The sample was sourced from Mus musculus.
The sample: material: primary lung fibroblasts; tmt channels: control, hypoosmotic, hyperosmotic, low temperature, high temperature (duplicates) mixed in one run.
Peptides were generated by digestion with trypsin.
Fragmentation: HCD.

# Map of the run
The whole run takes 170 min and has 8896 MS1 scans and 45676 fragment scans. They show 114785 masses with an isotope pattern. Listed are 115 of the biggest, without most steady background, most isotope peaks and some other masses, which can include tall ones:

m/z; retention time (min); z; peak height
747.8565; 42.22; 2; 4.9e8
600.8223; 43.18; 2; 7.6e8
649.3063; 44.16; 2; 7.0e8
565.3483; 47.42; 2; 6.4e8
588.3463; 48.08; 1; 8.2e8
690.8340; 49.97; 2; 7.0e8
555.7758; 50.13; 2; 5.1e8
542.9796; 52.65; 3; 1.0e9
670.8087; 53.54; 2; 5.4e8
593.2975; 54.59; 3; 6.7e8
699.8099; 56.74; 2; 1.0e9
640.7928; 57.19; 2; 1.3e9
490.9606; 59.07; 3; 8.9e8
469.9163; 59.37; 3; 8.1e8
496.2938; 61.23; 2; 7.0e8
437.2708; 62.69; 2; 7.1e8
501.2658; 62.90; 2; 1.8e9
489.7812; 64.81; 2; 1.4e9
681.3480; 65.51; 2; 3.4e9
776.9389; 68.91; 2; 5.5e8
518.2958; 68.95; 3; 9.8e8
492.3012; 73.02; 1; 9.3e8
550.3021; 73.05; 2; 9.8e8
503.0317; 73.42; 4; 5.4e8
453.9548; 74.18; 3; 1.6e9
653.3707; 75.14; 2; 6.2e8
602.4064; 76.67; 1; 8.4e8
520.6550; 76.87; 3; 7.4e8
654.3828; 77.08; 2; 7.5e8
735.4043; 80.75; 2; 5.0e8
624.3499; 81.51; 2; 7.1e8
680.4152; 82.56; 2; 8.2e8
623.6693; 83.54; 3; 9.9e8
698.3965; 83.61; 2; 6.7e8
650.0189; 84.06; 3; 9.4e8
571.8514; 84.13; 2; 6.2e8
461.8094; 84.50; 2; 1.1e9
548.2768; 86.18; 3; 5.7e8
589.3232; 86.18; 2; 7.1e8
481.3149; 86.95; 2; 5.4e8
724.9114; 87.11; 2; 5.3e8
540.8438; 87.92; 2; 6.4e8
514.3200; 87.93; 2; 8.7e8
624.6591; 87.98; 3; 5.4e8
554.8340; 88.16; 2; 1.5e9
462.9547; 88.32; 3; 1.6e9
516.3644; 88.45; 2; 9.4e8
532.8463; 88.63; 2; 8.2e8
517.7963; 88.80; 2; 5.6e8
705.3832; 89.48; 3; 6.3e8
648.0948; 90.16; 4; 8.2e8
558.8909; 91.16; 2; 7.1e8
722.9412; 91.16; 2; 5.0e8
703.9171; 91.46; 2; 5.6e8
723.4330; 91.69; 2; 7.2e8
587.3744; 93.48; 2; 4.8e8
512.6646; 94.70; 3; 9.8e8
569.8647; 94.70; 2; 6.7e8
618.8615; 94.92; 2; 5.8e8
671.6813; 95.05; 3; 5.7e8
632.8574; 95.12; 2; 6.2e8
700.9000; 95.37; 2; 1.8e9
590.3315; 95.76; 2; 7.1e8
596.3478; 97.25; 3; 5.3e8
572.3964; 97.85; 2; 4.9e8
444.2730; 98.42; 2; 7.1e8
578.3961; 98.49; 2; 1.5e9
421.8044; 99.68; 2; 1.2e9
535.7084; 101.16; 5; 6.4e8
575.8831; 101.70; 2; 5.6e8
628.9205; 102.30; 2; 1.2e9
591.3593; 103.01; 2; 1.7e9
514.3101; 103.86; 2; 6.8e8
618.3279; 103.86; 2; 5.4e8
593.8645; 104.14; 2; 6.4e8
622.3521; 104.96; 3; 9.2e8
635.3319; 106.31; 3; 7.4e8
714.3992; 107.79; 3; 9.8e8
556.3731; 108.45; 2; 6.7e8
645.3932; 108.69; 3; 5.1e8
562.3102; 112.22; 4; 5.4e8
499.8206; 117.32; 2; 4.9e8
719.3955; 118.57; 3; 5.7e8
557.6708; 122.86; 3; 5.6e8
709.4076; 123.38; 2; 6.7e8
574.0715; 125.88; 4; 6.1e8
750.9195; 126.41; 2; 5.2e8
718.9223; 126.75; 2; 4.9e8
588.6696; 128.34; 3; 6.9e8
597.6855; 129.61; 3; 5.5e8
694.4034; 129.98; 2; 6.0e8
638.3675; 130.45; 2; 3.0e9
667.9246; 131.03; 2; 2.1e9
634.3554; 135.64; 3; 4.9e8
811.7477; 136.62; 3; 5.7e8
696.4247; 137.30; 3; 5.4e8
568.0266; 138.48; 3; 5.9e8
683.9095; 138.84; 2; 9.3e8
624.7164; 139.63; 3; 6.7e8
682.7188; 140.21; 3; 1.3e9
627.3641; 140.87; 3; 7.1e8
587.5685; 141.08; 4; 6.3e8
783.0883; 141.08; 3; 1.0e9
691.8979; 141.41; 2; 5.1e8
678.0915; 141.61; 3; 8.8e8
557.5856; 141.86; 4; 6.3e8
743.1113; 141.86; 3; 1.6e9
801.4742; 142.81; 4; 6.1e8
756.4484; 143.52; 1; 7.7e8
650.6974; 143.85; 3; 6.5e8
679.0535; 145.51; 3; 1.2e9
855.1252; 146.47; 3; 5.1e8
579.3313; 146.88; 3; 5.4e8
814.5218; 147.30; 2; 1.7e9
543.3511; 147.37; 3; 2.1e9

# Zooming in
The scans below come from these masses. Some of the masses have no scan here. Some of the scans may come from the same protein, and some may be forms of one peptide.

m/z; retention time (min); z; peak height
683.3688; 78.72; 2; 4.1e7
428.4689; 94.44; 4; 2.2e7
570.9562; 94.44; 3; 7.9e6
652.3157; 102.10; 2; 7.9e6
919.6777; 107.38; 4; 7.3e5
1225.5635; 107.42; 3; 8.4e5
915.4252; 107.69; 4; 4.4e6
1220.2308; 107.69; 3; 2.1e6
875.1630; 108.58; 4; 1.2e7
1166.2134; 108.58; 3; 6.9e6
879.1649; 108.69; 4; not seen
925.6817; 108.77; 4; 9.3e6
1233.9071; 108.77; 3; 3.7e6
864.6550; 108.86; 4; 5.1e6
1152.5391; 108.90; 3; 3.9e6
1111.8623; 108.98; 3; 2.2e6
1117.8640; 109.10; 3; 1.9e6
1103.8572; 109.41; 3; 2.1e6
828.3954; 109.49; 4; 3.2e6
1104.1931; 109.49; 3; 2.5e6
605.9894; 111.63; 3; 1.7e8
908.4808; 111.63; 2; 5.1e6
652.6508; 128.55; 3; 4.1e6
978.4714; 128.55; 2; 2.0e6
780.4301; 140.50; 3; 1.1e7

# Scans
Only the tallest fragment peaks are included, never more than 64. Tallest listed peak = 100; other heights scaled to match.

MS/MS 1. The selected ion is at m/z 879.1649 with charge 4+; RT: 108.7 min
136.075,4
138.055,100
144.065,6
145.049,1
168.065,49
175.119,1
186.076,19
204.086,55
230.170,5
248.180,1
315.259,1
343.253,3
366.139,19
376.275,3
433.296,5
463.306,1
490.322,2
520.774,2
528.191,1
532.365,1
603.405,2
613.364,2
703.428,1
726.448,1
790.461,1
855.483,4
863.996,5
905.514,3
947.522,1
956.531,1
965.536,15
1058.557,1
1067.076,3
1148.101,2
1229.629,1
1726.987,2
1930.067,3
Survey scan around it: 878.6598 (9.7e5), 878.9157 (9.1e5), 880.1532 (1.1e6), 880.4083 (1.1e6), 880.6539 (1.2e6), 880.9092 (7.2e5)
Potential peptides:
  (tmt)-LFLGN(HexNAc4Hex6)YSGNVGK(tmt) via the M+2 peak (90%)
From: Angiopoietin-related protein 7 (Angptl7, Q8R1Q3)
Ion assignments:
- 136.075: Imm-Y
- 138.055: HexNAc fragment oxonium
- 144.065: HexNAc fragment oxonium
- 168.065: HexNAc-2H2O oxonium
- 186.076: HexNAc-H2O oxonium
- 204.086: HexNAc oxonium
- 230.170: intact tag
- 315.259: a1
- 343.253: b1
- 366.139: HexHexNAc oxonium
- 376.275: y1
- 433.296: y2
- 490.322: b2
- 528.191: Hex2HexNAc oxonium
- 532.365: y3
- 603.405: b3
- 703.428: y5
- 790.461: y6
- 863.996: Y0²⁺
- 965.536: Y1²⁺
- 1067.076: Y2²⁺
- 1148.101: Y3²⁺
- 1726.987: Y0
- 1930.067: Y1

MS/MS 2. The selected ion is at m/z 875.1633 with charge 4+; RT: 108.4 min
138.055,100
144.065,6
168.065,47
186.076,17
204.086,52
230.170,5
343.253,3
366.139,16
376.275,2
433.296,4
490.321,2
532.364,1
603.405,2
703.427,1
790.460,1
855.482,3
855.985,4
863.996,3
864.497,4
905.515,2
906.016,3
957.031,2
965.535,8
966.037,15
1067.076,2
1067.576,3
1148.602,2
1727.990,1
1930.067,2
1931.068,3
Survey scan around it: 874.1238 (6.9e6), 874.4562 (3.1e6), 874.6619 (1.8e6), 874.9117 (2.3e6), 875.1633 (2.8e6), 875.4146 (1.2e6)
Potential peptides:
  (tmt)-LFLGNYSGNVGK(tmt) carrying about 1769 Da of N-glycan of unsettled composition, taking the precursor as the M+2 isotope peak (90%)
From: Angiopoietin-related protein 7 (Angptl7, Q8R1Q3)
Ion assignments:
- 138.055: HexNAc fragment oxonium
- 144.065: HexNAc fragment oxonium
- 168.065: HexNAc-2H2O oxonium
- 186.076: HexNAc-H2O oxonium
- 204.086: HexNAc oxonium
- 230.170: intact tag
- 343.253: b1
- 366.139: HexHexNAc oxonium
- 376.275: y1
- 433.296: y2
- 490.321: b2
- 532.364: y3
- 603.405: b3
- 703.427: y5
- 790.460: y6
- 863.996: Y0²⁺
- 864.497: Y0²⁺+i
- 965.535: Y1²⁺
- 966.037: Y1²⁺+i
- 1067.076: Y2²⁺
- 1067.576: Y2²⁺+i
- 1930.067: Y1
- 1931.068: Y1+i

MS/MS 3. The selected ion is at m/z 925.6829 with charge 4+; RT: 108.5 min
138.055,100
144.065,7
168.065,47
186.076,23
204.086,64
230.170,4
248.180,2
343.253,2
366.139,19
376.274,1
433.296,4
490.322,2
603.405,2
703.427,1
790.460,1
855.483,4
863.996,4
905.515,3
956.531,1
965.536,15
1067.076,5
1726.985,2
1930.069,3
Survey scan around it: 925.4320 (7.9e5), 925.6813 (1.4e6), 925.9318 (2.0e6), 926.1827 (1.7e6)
Potential peptides:
  (tmt)-LFLGNYSGNVGK(tmt) with an N-glycan of about 1972 Da, composition not settled, taking the precursor as the M+1 isotope peak (90%)
From: Angiopoietin-related protein 7 (Angptl7, Q8R1Q3)
Ion assignments:
- 138.055: HexNAc fragment oxonium
- 144.065: HexNAc fragment oxonium
- 168.065: HexNAc-2H2O oxonium
- 186.076: HexNAc-H2O oxonium
- 204.086: HexNAc oxonium
- 230.170: intact tag
- 343.253: b1
- 366.139: HexHexNAc oxonium
- 376.274: y1
- 433.296: y2
- 490.322: b2
- 603.405: b3
- 703.427: y5
- 790.460: y6
- 863.996: Y0²⁺
- 965.536: Y1²⁺
- 1067.076: Y2²⁺
- 1726.985: Y0
- 1930.069: Y1

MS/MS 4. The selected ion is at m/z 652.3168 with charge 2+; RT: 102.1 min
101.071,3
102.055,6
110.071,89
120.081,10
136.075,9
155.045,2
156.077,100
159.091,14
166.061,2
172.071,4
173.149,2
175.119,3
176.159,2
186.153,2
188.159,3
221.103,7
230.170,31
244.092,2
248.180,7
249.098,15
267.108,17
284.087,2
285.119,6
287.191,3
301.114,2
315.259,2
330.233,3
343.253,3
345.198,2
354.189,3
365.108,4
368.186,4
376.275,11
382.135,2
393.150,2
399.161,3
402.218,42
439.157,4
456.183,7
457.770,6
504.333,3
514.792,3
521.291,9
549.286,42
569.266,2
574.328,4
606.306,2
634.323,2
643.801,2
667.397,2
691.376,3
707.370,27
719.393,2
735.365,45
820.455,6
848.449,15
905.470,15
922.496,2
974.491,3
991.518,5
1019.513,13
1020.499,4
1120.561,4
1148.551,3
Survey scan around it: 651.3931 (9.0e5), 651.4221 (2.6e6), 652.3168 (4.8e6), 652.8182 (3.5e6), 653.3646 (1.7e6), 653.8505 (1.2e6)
Potential peptides:
  (tmt)-GDFWLGNEH (99%)
From: Angiopoietin-related protein 7 (Angptl7, Q8R1Q3)
Ion assignments:
- 102.055: Imm-E
- 110.071: Imm-H
- 120.081: Imm-F
- 156.077: y1
- 159.091: Imm-W
- 172.071: int. GN
- 230.170: intact tag
- 244.092: int. NE
- 267.108: y2-H2O
- 285.119: y2
- 287.191: b1
- 301.114: int. GNE
- 382.135: y3-NH3
- 399.161: y3
- 402.218: b2
- 439.157: y4-NH3
- 456.183: y4
- 521.291: a3
- 549.286: b3
- 569.266: y5
- 643.801: precursor-NH3²⁺
- 707.370: a4
- 735.365: b4
- 820.455: a5
- 848.449: b5
- 905.470: b6
- 991.518: a7
- 1019.513: b7
- 1120.561: a8
- 1148.551: b8

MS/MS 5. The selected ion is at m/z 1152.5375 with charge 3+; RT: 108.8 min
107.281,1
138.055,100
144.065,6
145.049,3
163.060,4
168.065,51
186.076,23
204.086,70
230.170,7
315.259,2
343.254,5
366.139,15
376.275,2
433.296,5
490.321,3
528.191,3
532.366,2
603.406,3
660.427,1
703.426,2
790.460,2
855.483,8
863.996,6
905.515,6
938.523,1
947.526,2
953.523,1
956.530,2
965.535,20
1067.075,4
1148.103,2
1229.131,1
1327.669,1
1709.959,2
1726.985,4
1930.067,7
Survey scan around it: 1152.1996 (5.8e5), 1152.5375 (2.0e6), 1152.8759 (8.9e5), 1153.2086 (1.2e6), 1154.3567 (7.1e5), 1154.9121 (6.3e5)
Potential peptides:
  (tmt)-LFLGNYSGNVGK(tmt) with an N-glycan of about 1728 Da, composition not settled, taking the precursor as the M+1 isotope peak (90%)
From: Angiopoietin-related protein 7 (Angptl7, Q8R1Q3)
Ion assignments:
- 138.055: HexNAc fragment oxonium
- 144.065: HexNAc fragment oxonium
- 168.065: HexNAc-2H2O oxonium
- 186.076: HexNAc-H2O oxonium
- 204.086: HexNAc oxonium
- 230.170: intact tag
- 315.259: a1
- 343.254: b1
- 366.139: HexHexNAc oxonium
- 376.275: y1
- 433.296: y2
- 490.321: b2
- 528.191: Hex2HexNAc oxonium
- 532.366: y3
- 603.406: b3
- 660.427: b4
- 703.426: y5
- 790.460: y6
- 863.996: Y0²⁺
- 953.523: y7
- 965.535: Y1²⁺
- 1067.075: Y2²⁺
- 1148.103: Y3²⁺
- 1229.131: Y4²⁺
- 1726.985: Y0
- 1930.067: Y1

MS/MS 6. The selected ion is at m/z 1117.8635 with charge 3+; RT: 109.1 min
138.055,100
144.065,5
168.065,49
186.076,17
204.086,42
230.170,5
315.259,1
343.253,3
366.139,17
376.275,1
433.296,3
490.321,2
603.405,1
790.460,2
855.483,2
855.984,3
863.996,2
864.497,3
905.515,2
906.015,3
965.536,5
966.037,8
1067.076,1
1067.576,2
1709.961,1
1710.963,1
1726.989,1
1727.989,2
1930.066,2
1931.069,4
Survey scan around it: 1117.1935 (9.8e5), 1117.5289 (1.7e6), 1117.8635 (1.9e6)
Potential peptides:
  (tmt)-LFLGN(HexNAc4Hex5)YSGNVGK(tmt) via the M+2 peak (90%)
From: Angiopoietin-related protein 7 (Angptl7, Q8R1Q3)
Ion assignments:
- 138.055: HexNAc fragment oxonium
- 144.065: HexNAc fragment oxonium
- 168.065: HexNAc-2H2O oxonium
- 186.076: HexNAc-H2O oxonium
- 204.086: HexNAc oxonium
- 230.170: intact tag
- 315.259: a1
- 343.253: b1
- 366.139: HexHexNAc oxonium
- 376.275: y1
- 433.296: y2
- 490.321: b2
- 603.405: b3
- 790.460: y6
- 863.996: Y0²⁺
- 864.497: Y0²⁺+i
- 965.536: Y1²⁺
- 966.037: Y1²⁺+i
- 1067.076: Y2²⁺
- 1067.576: y8
- 1726.989: Y0
- 1727.989: Y0+i
- 1930.066: Y1
- 1931.069: Y1+i

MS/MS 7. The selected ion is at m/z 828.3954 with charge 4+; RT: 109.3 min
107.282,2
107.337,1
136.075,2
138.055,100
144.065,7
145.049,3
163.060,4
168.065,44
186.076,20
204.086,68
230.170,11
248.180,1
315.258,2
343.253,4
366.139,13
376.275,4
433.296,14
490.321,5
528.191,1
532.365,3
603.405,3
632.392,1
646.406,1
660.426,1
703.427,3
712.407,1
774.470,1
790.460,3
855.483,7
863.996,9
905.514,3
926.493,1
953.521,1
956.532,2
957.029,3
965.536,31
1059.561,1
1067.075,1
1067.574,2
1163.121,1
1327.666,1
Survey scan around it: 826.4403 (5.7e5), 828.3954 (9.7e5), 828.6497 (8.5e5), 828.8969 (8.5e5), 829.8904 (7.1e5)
Potential peptides:
  (tmt)-LFLGN(HexNAc3Hex6)YSGNVGK(tmt) via the M+2 peak (90%)
From: Angiopoietin-related protein 7 (Angptl7, Q8R1Q3)
Ion assignments:
- 136.075: Imm-Y
- 138.055: HexNAc fragment oxonium
- 144.065: HexNAc fragment oxonium
- 168.065: HexNAc-2H2O oxonium
- 186.076: HexNAc-H2O oxonium
- 204.086: HexNAc oxonium
- 230.170: intact tag
- 315.258: a1
- 343.253: b1
- 366.139: HexHexNAc oxonium
- 376.275: y1
- 433.296: y2
- 490.321: b2
- 528.191: Hex2HexNAc oxonium
- 532.365: y3
- 603.405: b3
- 646.406: y4
- 660.426: b4
- 703.427: y5
- 774.470: b5
- 790.460: y6
- 863.996: Y0²⁺
- 953.521: y7
- 965.536: Y1²⁺
- 1067.075: Y2²⁺
- 1067.574: y8

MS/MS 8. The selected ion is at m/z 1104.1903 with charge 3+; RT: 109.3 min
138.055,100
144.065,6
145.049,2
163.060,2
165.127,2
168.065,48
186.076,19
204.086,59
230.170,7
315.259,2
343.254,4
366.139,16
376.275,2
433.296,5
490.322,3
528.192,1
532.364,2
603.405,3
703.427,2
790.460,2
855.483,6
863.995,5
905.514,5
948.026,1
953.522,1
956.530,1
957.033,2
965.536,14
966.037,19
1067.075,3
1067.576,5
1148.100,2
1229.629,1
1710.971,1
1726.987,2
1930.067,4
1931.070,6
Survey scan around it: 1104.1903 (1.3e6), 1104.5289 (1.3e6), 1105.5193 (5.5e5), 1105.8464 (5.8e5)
Potential peptides:
  (tmt)-LFLGN(HexNAc3Hex6)YSGNVGK(tmt) via the M+2 peak (90%)
From: Angiopoietin-related protein 7 (Angptl7, Q8R1Q3)
Ion assignments:
- 138.055: HexNAc fragment oxonium
- 144.065: HexNAc fragment oxonium
- 168.065: HexNAc-2H2O oxonium
- 186.076: HexNAc-H2O oxonium
- 204.086: HexNAc oxonium
- 230.170: intact tag
- 315.259: a1
- 343.254: b1
- 366.139: HexHexNAc oxonium
- 376.275: y1
- 433.296: y2
- 490.322: b2
- 528.192: Hex2HexNAc oxonium
- 532.364: y3
- 603.405: b3
- 703.427: y5
- 790.460: y6
- 863.995: Y0²⁺
- 953.522: y7
- 965.536: Y1²⁺
- 966.037: Y1²⁺+i
- 1067.075: Y2²⁺
- 1067.576: Y2²⁺+i
- 1148.100: Y3²⁺
- 1726.987: Y0
- 1930.067: Y1
- 1931.070: Y1+i

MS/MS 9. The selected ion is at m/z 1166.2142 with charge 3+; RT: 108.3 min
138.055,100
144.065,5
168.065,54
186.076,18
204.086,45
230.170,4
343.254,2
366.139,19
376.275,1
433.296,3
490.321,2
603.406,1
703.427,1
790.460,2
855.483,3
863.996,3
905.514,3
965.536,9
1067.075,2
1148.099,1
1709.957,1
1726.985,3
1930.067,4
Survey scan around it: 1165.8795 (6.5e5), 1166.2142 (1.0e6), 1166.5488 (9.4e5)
Potential peptides:
  (tmt)-LFLGNYSGNVGK(tmt), glycosylated (about 1769 Da of glycan, composition uncertain), taking the precursor as the M+1 isotope peak (90%)
From: Angiopoietin-related protein 7 (Angptl7, Q8R1Q3)
Ion assignments:
- 138.055: HexNAc fragment oxonium
- 144.065: HexNAc fragment oxonium
- 168.065: HexNAc-2H2O oxonium
- 186.076: HexNAc-H2O oxonium
- 204.086: HexNAc oxonium
- 230.170: intact tag
- 343.254: b1
- 366.139: HexHexNAc oxonium
- 376.275: y1
- 433.296: y2
- 490.321: b2
- 603.406: b3
- 703.427: y5
- 790.460: y6
- 863.996: Y0²⁺
- 965.536: Y1²⁺
- 1067.075: Y2²⁺
- 1148.099: Y3²⁺
- 1726.985: Y0
- 1930.067: Y1

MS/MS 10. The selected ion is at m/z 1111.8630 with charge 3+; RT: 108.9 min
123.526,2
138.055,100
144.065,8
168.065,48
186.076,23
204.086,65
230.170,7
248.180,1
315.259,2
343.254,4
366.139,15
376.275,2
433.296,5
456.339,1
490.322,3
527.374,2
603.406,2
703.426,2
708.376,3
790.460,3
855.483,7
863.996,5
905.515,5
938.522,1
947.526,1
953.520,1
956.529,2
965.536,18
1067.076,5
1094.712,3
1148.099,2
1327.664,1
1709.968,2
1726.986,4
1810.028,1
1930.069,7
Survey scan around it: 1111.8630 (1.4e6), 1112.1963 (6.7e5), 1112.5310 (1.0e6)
Potential peptides:
  (tmt)-LFLGNYSGNVGK(tmt) plus an N-glycan near 1607 Da; its composition is open (90%)
From: Angiopoietin-related protein 7 (Angptl7, Q8R1Q3)
Ion assignments:
- 138.055: HexNAc fragment oxonium
- 144.065: HexNAc fragment oxonium
- 168.065: HexNAc-2H2O oxonium
- 186.076: HexNAc-H2O oxonium
- 204.086: HexNAc oxonium
- 230.170: intact tag
- 315.259: a1
- 343.254: b1
- 366.139: HexHexNAc oxonium
- 376.275: y1
- 433.296: y2
- 490.322: b2
- 603.406: b3
- 703.426: y5
- 790.460: y6
- 863.996: Y0²⁺
- 953.520: y7
- 965.536: Y1²⁺
- 1067.076: Y2²⁺
- 1148.099: Y3²⁺
- 1726.986: Y0
- 1930.069: Y1

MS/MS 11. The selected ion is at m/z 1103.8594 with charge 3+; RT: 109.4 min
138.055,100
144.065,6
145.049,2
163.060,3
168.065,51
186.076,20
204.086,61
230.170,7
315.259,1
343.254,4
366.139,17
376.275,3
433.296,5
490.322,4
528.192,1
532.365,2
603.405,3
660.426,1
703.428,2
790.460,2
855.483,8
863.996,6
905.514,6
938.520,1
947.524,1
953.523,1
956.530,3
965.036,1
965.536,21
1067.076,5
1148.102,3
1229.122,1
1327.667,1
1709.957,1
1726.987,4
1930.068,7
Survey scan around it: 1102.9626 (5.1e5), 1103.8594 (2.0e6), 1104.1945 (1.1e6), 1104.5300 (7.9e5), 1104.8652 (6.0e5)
Potential peptides:
  (tmt)-LFLGN(HexNAc3Hex6)YSGNVGK(tmt) via the M+1 peak (90%)
From: Angiopoietin-related protein 7 (Angptl7, Q8R1Q3)
Ion assignments:
- 138.055: HexNAc fragment oxonium
- 144.065: HexNAc fragment oxonium
- 168.065: HexNAc-2H2O oxonium
- 186.076: HexNAc-H2O oxonium
- 204.086: HexNAc oxonium
- 230.170: intact tag
- 315.259: a1
- 343.254: b1
- 366.139: HexHexNAc oxonium
- 376.275: y1
- 433.296: y2
- 490.322: b2
- 528.192: Hex2HexNAc oxonium
- 532.365: y3
- 603.405: b3
- 660.426: b4
- 703.428: y5
- 790.460: y6
- 863.996: Y0²⁺
- 953.523: y7
- 965.536: Y1²⁺
- 1067.076: Y2²⁺
- 1148.102: Y3²⁺
- 1229.122: Y4²⁺
- 1726.987: Y0
- 1930.068: Y1

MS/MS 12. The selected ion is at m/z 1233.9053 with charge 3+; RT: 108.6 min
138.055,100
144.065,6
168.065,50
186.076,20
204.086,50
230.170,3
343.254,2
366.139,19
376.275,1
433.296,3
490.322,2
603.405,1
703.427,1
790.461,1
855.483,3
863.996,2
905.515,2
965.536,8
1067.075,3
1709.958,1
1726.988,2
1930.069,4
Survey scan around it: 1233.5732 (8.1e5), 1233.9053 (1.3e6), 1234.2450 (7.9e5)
Potential peptides:
  (tmt)-LFLGNYSGNVGK(tmt) with an N-glycan of about 1972 Da, composition not settled, taking the precursor as the M+1 isotope peak (90%)
From: Angiopoietin-related protein 7 (Angptl7, Q8R1Q3)
Ion assignments:
- 138.055: HexNAc fragment oxonium
- 144.065: HexNAc fragment oxonium
- 168.065: HexNAc-2H2O oxonium
- 186.076: HexNAc-H2O oxonium
- 204.086: HexNAc oxonium
- 230.170: intact tag
- 343.254: b1
- 366.139: HexHexNAc oxonium
- 376.275: y1
- 433.296: y2
- 490.322: b2
- 603.405: b3
- 703.427: y5
- 790.461: y6
- 863.996: Y0²⁺
- 965.536: Y1²⁺
- 1067.075: Y2²⁺
- 1726.988: Y0
- 1930.069: Y1

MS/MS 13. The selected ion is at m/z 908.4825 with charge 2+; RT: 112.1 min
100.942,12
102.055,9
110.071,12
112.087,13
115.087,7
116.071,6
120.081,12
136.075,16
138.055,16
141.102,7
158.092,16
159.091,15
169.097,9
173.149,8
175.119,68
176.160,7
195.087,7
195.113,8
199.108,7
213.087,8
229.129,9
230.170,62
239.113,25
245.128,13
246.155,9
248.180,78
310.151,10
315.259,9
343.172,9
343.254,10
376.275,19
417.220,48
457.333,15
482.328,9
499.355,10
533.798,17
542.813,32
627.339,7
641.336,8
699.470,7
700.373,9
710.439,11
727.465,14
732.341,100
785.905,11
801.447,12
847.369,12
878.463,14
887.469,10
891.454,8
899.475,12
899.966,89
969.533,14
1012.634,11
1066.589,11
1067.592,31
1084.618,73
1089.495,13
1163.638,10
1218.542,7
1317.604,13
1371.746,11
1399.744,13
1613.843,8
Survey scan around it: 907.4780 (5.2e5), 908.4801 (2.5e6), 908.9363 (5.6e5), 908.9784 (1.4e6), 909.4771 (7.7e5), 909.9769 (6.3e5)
Potential peptides:
  (tmt)-LRVELEDWEGNAR (99%)
From: Angiopoietin-related protein 7 (Angptl7, Q8R1Q3)
Ion assignments:
- 102.055: Imm-E
- 112.087: Imm-R-NH3
- 158.092: y1-NH3
- 159.091: Imm-W
- 175.119: y1
- 229.129: y2-NH3
- 230.170: intact tag
- 246.155: y2
- 315.259: a1
- 343.172: y3-NH3
- 343.254: b1
- 417.220: y4
- 482.328: b2-NH3
- 499.355: b2
- 542.813: b7²⁺
- 627.339: b8-NH3²⁺
- 699.470: a4
- 700.373: b9²⁺
- 710.439: b4-NH3
- 727.465: b4
- 732.341: y6
- 785.905: b11²⁺
- 847.369: y7
- 899.475: precursor-H2O²⁺
- 899.966: precursor-NH3²⁺
- 1067.592: b7-NH3
- 1084.618: b7
- 1089.495: y9
- 1218.542: y10
- 1317.604: y11
- 1371.746: a9
- 1399.744: b9

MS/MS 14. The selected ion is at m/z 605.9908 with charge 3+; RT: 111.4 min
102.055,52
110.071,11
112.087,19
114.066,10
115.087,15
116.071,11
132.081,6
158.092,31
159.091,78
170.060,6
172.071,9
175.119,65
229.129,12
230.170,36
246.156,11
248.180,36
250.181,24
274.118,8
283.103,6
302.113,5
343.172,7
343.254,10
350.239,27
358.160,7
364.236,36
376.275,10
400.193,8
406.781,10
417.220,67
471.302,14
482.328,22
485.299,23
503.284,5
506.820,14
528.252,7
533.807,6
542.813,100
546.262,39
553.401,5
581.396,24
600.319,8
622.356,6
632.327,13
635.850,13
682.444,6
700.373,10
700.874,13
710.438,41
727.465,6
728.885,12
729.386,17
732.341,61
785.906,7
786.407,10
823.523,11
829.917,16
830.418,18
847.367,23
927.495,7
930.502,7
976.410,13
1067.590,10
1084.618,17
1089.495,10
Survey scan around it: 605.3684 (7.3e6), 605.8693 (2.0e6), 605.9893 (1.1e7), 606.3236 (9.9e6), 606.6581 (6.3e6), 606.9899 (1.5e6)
Same neutral mass as scan 13, in a different charge state. Recurring here: that scan's b9²⁺, b11²⁺, y1, y2, y4, y6, y7 and y9.
Potential peptides:
  (tmt)-LRVELEDWEGNAR (99%)
From: Angiopoietin-related protein 7 (Angptl7, Q8R1Q3)
Ion assignments:
- 102.055: Imm-E
- 112.087: Imm-R-NH3
- 158.092: y1-NH3
- 159.091: Imm-W
- 172.071: int. GN
- 175.119: y1
- 229.129: y2-NH3
- 230.170: intact tag
- 246.156: y2
- 250.181: b2²⁺
- 274.118: int. DW-CO
- 302.113: int. DW
- 343.172: y3-NH3
- 343.254: b1
- 358.160: y6-NH3²⁺
- 364.236: b4²⁺
- 400.193: y4-NH3
- 417.220: y4
- 482.328: b2-NH3
- 485.299: b6²⁺
- 528.252: y5-H2O
- 533.807: b7-H2O²⁺
- 542.813: b7²⁺
- 546.262: y5
- 581.396: b3-NH3
- 600.319: precursor-NH3³⁺
- 635.850: b8²⁺
- 700.373: b9²⁺
- 700.874: b9²⁺+i
- 710.438: b4-NH3
- 727.465: b4
- 728.885: b10²⁺
- 729.386: b10²⁺+i
- 732.341: y6
- 785.906: b11²⁺
- 786.407: b11²⁺+i
- 823.523: b5-NH3
- 847.367: y7
- 976.410: y8
- 1067.590: b7-NH3
- 1084.618: b7
- 1089.495: y9

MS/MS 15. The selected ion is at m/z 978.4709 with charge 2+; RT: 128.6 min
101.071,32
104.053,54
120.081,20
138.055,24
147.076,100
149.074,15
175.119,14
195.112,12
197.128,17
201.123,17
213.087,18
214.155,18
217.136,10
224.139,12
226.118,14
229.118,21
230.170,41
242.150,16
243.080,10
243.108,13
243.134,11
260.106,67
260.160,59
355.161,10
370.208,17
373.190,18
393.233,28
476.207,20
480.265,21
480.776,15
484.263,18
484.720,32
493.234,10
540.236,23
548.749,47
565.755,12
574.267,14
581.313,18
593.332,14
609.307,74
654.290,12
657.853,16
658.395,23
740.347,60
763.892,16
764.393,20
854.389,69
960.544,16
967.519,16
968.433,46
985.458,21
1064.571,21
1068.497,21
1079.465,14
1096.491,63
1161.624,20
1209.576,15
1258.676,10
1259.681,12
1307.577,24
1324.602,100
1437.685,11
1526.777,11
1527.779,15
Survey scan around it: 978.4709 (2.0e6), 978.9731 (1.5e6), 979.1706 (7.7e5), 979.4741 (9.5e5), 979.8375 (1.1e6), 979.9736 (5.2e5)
Potential peptides:
  (tmt)-YSEMNNQIDIMQLQ (99%)
From: Angiopoietin-related protein 7 (Angptl7, Q8R1Q3)
Ion assignments:
- 101.071: Imm-Q
- 104.053: Imm-M
- 147.076: y1
- 201.123: int. ID-CO
- 229.118: int. ID
- 230.170: intact tag
- 242.150: y2-H2O
- 243.108: int. NQ
- 243.134: y2-NH3
- 260.106: int. MQ
- 260.160: y2
- 370.208: y3-H2O
- 373.190: int. IMQ
- 393.233: b1
- 480.265: b2
- 581.313: a3
- 609.307: b3
- 740.347: b4
- 854.389: b5
- 968.433: b6
- 1068.497: a7
- 1079.465: b7-NH3
- 1096.491: b7
- 1209.576: b8
- 1307.577: b9-NH3
- 1324.602: b9
- 1437.685: b10

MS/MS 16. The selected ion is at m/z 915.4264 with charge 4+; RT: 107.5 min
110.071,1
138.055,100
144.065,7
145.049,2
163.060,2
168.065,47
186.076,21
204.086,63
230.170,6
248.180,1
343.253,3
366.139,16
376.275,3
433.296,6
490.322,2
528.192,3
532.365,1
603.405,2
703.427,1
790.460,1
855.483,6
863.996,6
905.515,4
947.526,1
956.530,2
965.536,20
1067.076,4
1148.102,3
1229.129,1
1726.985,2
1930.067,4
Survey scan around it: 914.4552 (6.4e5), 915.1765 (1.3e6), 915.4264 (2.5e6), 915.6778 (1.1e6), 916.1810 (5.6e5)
Potential peptides:
  (tmt)-LFLGNYSGNVGK(tmt) carrying about 1931 Da of N-glycan of unsettled composition, taking the precursor as the M+1 isotope peak (90%)
From: Angiopoietin-related protein 7 (Angptl7, Q8R1Q3)
Ion assignments:
- 138.055: HexNAc fragment oxonium
- 144.065: HexNAc fragment oxonium
- 168.065: HexNAc-2H2O oxonium
- 186.076: HexNAc-H2O oxonium
- 204.086: HexNAc oxonium
- 230.170: intact tag
- 343.253: b1
- 366.139: HexHexNAc oxonium
- 376.275: y1
- 433.296: y2
- 490.322: b2
- 528.192: Hex2HexNAc oxonium
- 532.365: y3
- 603.405: b3
- 703.427: y5
- 790.460: y6
- 863.996: Y0²⁺
- 965.536: Y1²⁺
- 1067.076: Y2²⁺
- 1148.102: Y3²⁺
- 1229.129: Y4²⁺
- 1726.985: Y0
- 1930.067: Y1

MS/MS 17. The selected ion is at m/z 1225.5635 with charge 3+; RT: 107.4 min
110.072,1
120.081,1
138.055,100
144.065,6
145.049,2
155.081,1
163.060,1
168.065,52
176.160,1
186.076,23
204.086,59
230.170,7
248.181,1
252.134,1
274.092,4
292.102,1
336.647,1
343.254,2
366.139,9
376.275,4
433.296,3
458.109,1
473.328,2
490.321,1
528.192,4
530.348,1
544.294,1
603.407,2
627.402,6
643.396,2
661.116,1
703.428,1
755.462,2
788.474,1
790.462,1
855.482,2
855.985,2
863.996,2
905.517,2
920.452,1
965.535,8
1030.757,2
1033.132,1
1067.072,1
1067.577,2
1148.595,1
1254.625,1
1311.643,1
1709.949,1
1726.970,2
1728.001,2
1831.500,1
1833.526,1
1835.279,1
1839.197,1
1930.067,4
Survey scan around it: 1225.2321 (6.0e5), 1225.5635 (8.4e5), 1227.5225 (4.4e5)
Potential peptides:
  (tmt)-LFLGNYSGNVGK(tmt) with an N-glycan of about 1947 Da, composition not settled, taking the precursor as the M+1 isotope peak (90%)
From: Angiopoietin-related protein 7 (Angptl7, Q8R1Q3)
Ion assignments:
- 120.081: Imm-F
- 138.055: HexNAc fragment oxonium
- 144.065: HexNAc fragment oxonium
- 168.065: HexNAc-2H2O oxonium
- 186.076: HexNAc-H2O oxonium
- 204.086: HexNAc oxonium
- 230.170: intact tag
- 343.254: b1
- 366.139: HexHexNAc oxonium
- 376.275: y1
- 433.296: y2
- 490.321: b2
- 528.192: Hex2HexNAc oxonium
- 603.407: b3
- 703.428: y5
- 790.462: y6
- 863.996: Y0²⁺
- 965.535: Y1²⁺
- 1067.072: Y2²⁺
- 1067.577: y8
- 1930.067: Y1

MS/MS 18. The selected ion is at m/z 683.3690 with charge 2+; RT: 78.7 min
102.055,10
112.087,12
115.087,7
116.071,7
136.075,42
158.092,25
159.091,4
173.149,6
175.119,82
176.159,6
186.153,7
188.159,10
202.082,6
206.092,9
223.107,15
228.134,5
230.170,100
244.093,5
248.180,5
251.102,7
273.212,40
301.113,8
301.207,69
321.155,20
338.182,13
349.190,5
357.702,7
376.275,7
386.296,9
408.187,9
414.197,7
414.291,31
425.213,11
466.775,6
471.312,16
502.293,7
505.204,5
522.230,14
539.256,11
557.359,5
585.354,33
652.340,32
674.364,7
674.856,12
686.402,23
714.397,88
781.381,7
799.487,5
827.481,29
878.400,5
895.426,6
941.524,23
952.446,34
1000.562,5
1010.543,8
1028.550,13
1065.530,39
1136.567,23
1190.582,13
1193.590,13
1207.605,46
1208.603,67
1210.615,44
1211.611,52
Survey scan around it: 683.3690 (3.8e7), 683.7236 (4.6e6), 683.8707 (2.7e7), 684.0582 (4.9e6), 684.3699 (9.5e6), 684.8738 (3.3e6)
Potential peptides:
  (tmt)-ALGNELNSYR (99%)
From: Angiopoietin-related protein 7 (Angptl7, Q8R1Q3)
Ion assignments:
- 102.055: Imm-E
- 112.087: Imm-R-NH3
- 136.075: Imm-Y
- 158.092: y1-NH3
- 175.119: y1
- 202.082: int. NS
- 223.107: int. SY-CO
- 228.134: int. LN
- 230.170: intact tag
- 244.093: int. NE
- 251.102: int. SY
- 273.212: a1
- 301.113: int. GNE
- 301.207: b1
- 321.155: y2-NH3
- 338.182: y2
- 386.296: a2
- 408.187: y3-NH3
- 414.197: int. LGNE
- 414.291: b2
- 425.213: y3
- 471.312: b3
- 522.230: y4-NH3
- 539.256: y4
- 557.359: a4
- 585.354: b4
- 652.340: y5
- 674.364: precursor-H2O²⁺
- 674.856: precursor-NH3²⁺
- 686.402: a5
- 714.397: b5
- 781.381: y6
- 799.487: a6
- 827.481: b6
- 878.400: y7-NH3
- 895.426: y7
- 941.524: b7
- 952.446: y8
- 1000.562: a8
- 1010.543: b8-H2O
- 1028.550: b8
- 1065.530: y9

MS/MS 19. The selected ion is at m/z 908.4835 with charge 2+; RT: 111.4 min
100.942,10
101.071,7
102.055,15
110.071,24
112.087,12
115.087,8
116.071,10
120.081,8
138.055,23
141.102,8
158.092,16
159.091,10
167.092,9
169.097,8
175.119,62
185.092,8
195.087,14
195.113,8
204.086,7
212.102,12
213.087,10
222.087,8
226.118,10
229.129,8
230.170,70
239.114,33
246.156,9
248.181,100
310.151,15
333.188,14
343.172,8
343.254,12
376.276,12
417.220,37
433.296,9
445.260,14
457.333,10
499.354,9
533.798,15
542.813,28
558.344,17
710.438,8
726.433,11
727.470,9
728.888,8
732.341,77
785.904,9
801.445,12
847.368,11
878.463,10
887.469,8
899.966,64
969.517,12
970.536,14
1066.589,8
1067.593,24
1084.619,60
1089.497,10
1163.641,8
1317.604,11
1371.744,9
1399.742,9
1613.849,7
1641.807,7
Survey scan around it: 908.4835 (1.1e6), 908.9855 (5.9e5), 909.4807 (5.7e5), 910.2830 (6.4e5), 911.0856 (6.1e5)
Same neutral mass as scan 14, in a different charge state and at about the same time. Shared peaks include that scan's b10²⁺, b11²⁺, y1, y2, y4, y6, y7 and y9.
Potential peptides:
  (tmt)-LRVELEDWEGNAR (99%)
From: Angiopoietin-related protein 7 (Angptl7, Q8R1Q3)
Ion assignments:
- 102.055: Imm-E
- 112.087: Imm-R-NH3
- 158.092: y1-NH3
- 159.091: Imm-W
- 175.119: y1
- 229.129: y2-NH3
- 230.170: intact tag
- 246.156: y2
- 343.172: y3-NH3
- 343.254: b1
- 417.220: y4
- 499.354: b2
- 542.813: b7²⁺
- 710.438: b4-NH3
- 727.470: b4
- 728.888: b10²⁺
- 732.341: y6
- 785.904: b11²⁺
- 847.368: y7
- 899.966: precursor-NH3²⁺
- 1067.593: b7-NH3
- 1084.619: b7
- 1089.497: y9
- 1317.604: y11
- 1371.744: a9
- 1399.742: b9

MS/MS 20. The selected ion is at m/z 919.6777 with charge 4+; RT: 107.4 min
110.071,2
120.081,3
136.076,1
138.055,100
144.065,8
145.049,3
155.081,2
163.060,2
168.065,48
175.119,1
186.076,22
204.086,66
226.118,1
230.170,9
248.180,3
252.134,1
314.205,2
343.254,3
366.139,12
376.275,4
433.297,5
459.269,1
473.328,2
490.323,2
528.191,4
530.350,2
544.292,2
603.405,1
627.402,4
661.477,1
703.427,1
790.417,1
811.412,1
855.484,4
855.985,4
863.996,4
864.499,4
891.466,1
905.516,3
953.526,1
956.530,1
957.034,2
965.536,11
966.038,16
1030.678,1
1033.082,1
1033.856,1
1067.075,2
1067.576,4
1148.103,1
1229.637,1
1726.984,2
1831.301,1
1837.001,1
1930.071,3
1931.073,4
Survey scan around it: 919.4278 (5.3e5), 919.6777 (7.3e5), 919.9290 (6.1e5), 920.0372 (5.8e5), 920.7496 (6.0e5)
Potential peptides:
  (tmt)-LFLGN(HexNAc4Hex7)YSGNVGK(tmt) via the M+2 peak (90%)
From: Angiopoietin-related protein 7 (Angptl7, Q8R1Q3)
Ion assignments:
- 120.081: Imm-F
- 136.076: Imm-Y
- 138.055: HexNAc fragment oxonium
- 144.065: HexNAc fragment oxonium
- 168.065: HexNAc-2H2O oxonium
- 186.076: HexNAc-H2O oxonium
- 204.086: HexNAc oxonium
- 230.170: intact tag
- 343.254: b1
- 366.139: HexHexNAc oxonium
- 376.275: y1
- 433.297: y2
- 490.323: b2
- 528.191: Hex2HexNAc oxonium
- 603.405: b3
- 703.427: y5
- 863.996: Y0²⁺
- 864.499: Y0²⁺+i
- 953.526: y7
- 965.536: Y1²⁺
- 966.038: Y1²⁺+i
- 1067.075: Y2²⁺
- 1067.576: y8
- 1148.103: Y3²⁺
- 1726.984: Y0
- 1930.071: Y1
- 1931.073: Y1+i

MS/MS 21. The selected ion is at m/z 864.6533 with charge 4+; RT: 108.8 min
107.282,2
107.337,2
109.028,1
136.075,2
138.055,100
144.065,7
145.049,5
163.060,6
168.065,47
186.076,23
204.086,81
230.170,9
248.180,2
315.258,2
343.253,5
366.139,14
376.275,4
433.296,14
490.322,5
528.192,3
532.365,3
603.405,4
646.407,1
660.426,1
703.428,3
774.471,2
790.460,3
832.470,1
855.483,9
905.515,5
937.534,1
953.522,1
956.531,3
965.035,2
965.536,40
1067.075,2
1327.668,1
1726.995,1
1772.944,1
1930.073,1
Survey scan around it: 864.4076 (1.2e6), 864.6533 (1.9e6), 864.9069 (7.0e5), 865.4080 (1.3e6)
Potential peptides:
  (tmt)-LFLGNYSGNVGK(tmt) plus an N-glycan near 1728 Da; its composition is open, taking the precursor as the M+1 isotope peak (90%)
From: Angiopoietin-related protein 7 (Angptl7, Q8R1Q3)
Ion assignments:
- 136.075: Imm-Y
- 138.055: HexNAc fragment oxonium
- 144.065: HexNAc fragment oxonium
- 168.065: HexNAc-2H2O oxonium
- 186.076: HexNAc-H2O oxonium
- 204.086: HexNAc oxonium
- 230.170: intact tag
- 315.258: a1
- 343.253: b1
- 366.139: HexHexNAc oxonium
- 376.275: y1
- 433.296: y2
- 490.322: b2
- 528.192: Hex2HexNAc oxonium
- 532.365: y3
- 603.405: b3
- 646.407: y4
- 660.426: b4
- 703.428: y5
- 774.471: b5
- 790.460: y6
- 937.534: b6
- 953.522: y7
- 965.536: Y1²⁺
- 1067.075: Y2²⁺
- 1726.995: Y0
- 1930.073: Y1

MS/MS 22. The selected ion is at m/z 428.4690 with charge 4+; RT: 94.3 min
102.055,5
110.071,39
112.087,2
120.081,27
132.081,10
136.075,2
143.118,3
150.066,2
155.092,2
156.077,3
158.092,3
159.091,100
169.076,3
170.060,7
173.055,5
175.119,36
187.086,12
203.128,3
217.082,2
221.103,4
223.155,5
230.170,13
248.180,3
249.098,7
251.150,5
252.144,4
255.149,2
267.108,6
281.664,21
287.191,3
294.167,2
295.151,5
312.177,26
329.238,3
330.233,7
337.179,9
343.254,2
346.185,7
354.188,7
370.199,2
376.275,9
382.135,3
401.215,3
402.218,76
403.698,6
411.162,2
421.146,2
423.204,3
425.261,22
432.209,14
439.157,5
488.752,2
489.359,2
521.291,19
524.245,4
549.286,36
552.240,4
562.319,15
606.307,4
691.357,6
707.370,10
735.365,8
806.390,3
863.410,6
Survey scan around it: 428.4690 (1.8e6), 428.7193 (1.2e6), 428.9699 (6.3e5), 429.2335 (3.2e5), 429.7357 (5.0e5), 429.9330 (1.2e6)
Compared with scan 4, the neutral mass is about 407.23 Da heavier. The peaks in common include scan 4's b1, b2, b3 and b4. Moved by the same mass: scan 4's y3 to 806.390 (y6 here), y4 to 863.410 (y7 here).
Potential peptides:
  (tmt)-GDFWLGN(deam)EHIHR (99%)
From: Angiopoietin-related protein 7 (Angptl7, Q8R1Q3)
Ion assignments:
- 102.055: Imm-E
- 110.071: Imm-H
- 112.087: Imm-R-NH3
- 120.081: Imm-F
- 158.092: y1-NH3
- 159.091: Imm-W
- 173.055: int. GN(deam)
- 175.119: y1
- 223.155: int. HI-CO
- 230.170: intact tag
- 249.098: int. EH-H2O
- 251.150: int. HI
- 267.108: int. EH
- 281.664: y4²⁺
- 287.191: b1
- 294.167: y2-H2O
- 295.151: y2-NH3
- 312.177: y2
- 337.179: y5-H2O²⁺
- 346.185: y5²⁺
- 382.135: int. N(deam)EH
- 402.218: b2
- 403.698: y6²⁺
- 423.204: y7-H2O²⁺
- 425.261: y3
- 432.209: y7²⁺
- 439.157: int. GN(deam)EH
- 488.752: y8²⁺
- 521.291: a3
- 549.286: b3
- 562.319: y4
- 691.357: y5
- 707.370: a4
- 735.365: b4
- 806.390: y6
- 863.410: y7

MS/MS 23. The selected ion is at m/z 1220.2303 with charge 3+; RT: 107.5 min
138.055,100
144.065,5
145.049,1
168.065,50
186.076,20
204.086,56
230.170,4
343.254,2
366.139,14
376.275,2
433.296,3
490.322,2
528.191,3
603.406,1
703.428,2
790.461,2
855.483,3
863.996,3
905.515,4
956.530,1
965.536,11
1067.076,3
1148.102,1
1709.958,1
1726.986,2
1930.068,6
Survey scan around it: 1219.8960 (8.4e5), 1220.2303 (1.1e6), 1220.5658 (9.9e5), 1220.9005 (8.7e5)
Potential peptides:
  (tmt)-LFLGNYSGNVGK(tmt) carrying about 1931 Da of N-glycan of unsettled composition, taking the precursor as the M+1 isotope peak (90%)
From: Angiopoietin-related protein 7 (Angptl7, Q8R1Q3)
Ion assignments:
- 138.055: HexNAc fragment oxonium
- 144.065: HexNAc fragment oxonium
- 168.065: HexNAc-2H2O oxonium
- 186.076: HexNAc-H2O oxonium
- 204.086: HexNAc oxonium
- 230.170: intact tag
- 343.254: b1
- 366.139: HexHexNAc oxonium
- 376.275: y1
- 433.296: y2
- 490.322: b2
- 528.191: Hex2HexNAc oxonium
- 603.406: b3
- 703.428: y5
- 790.461: y6
- 863.996: Y0²⁺
- 965.536: Y1²⁺
- 1067.076: Y2²⁺
- 1148.102: Y3²⁺
- 1726.986: Y0
- 1930.068: Y1

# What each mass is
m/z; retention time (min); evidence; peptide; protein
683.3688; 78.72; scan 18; (tmt)-ALGNELNSYR; Angptl7
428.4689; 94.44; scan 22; (tmt)-GDFWLGN(deam)EHIHR; Angptl7
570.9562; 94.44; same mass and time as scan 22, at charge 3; (tmt)-GDFWLGN(deam)EHIHR; Angptl7
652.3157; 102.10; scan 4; (tmt)-GDFWLGNEH; Angptl7
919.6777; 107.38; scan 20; (tmt)-LFLGN(HexNAc4Hex7)YSGNVGK(tmt) via the M+2 peak; Angptl7
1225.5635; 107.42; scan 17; (tmt)-LFLGNYSGNVGK(tmt) plus an N-glycan near 1947 Da; its composition is open, taking the precursor as the M+1 isotope peak; Angptl7
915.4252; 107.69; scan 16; (tmt)-LFLGNYSGNVGK(tmt) with an N-glycan of about 1931 Da, composition not settled, taking the precursor as the M+1 isotope peak; Angptl7
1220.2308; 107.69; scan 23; (tmt)-LFLGNYSGNVGK(tmt), glycosylated (about 1931 Da of glycan, composition uncertain), taking the precursor as the M+1 isotope peak; Angptl7
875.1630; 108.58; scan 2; (tmt)-LFLGNYSGNVGK(tmt) plus an N-glycan near 1769 Da; its composition is open, taking the precursor as the M+2 isotope peak; Angptl7
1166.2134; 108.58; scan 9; (tmt)-LFLGNYSGNVGK(tmt) with an N-glycan of about 1769 Da, composition not settled, taking the precursor as the M+1 isotope peak; Angptl7
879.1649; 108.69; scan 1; (tmt)-LFLGN(HexNAc4Hex6)YSGNVGK(tmt) via the M+2 peak; Angptl7
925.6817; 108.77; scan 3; (tmt)-LFLGNYSGNVGK(tmt), glycosylated (about 1972 Da of glycan, composition uncertain), taking the precursor as the M+1 isotope peak; Angptl7
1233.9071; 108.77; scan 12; (tmt)-LFLGNYSGNVGK(tmt) carrying about 1972 Da of N-glycan of unsettled composition, taking the precursor as the M+1 isotope peak; Angptl7
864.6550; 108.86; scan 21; (tmt)-LFLGNYSGNVGK(tmt) carrying about 1728 Da of N-glycan of unsettled composition, taking the precursor as the M+1 isotope peak; Angptl7
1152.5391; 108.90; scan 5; (tmt)-LFLGNYSGNVGK(tmt) plus an N-glycan near 1728 Da; its composition is open, taking the precursor as the M+1 isotope peak; Angptl7
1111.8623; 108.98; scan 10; (tmt)-LFLGNYSGNVGK(tmt) carrying about 1607 Da of N-glycan of unsettled composition; Angptl7
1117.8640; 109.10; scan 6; (tmt)-LFLGN(HexNAc4Hex5)YSGNVGK(tmt) via the M+2 peak; Angptl7
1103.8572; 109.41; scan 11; (tmt)-LFLGN(HexNAc3Hex6)YSGNVGK(tmt) via the M+1 peak; Angptl7
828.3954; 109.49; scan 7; (tmt)-LFLGN(HexNAc3Hex6)YSGNVGK(tmt) via the M+2 peak; Angptl7
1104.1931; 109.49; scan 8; (tmt)-LFLGN(HexNAc3Hex6)YSGNVGK(tmt) via the M+2 peak; Angptl7
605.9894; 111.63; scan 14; (tmt)-LRVELEDWEGNAR; Angptl7
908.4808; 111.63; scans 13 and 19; (tmt)-LRVELEDWEGNAR; Angptl7
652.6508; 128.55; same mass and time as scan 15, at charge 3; (tmt)-YSEMNNQIDIMQLQ; Angptl7
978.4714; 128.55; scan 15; (tmt)-YSEMNNQIDIMQLQ; Angptl7
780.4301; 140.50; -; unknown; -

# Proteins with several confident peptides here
- Scans 1, 2, 3, 4, 5, 6, 7, 8, 9, 10, 11, 12, 13, 14, 15, 16, 17, 18, 19, 20, 21, 22 and 23: 6 peptides of Angiopoietin-related protein 7 (Angptl7, Q8R1Q3). These scans cover residues 93-106, 191-202, 210-222 and 230-251 of its 337 residues.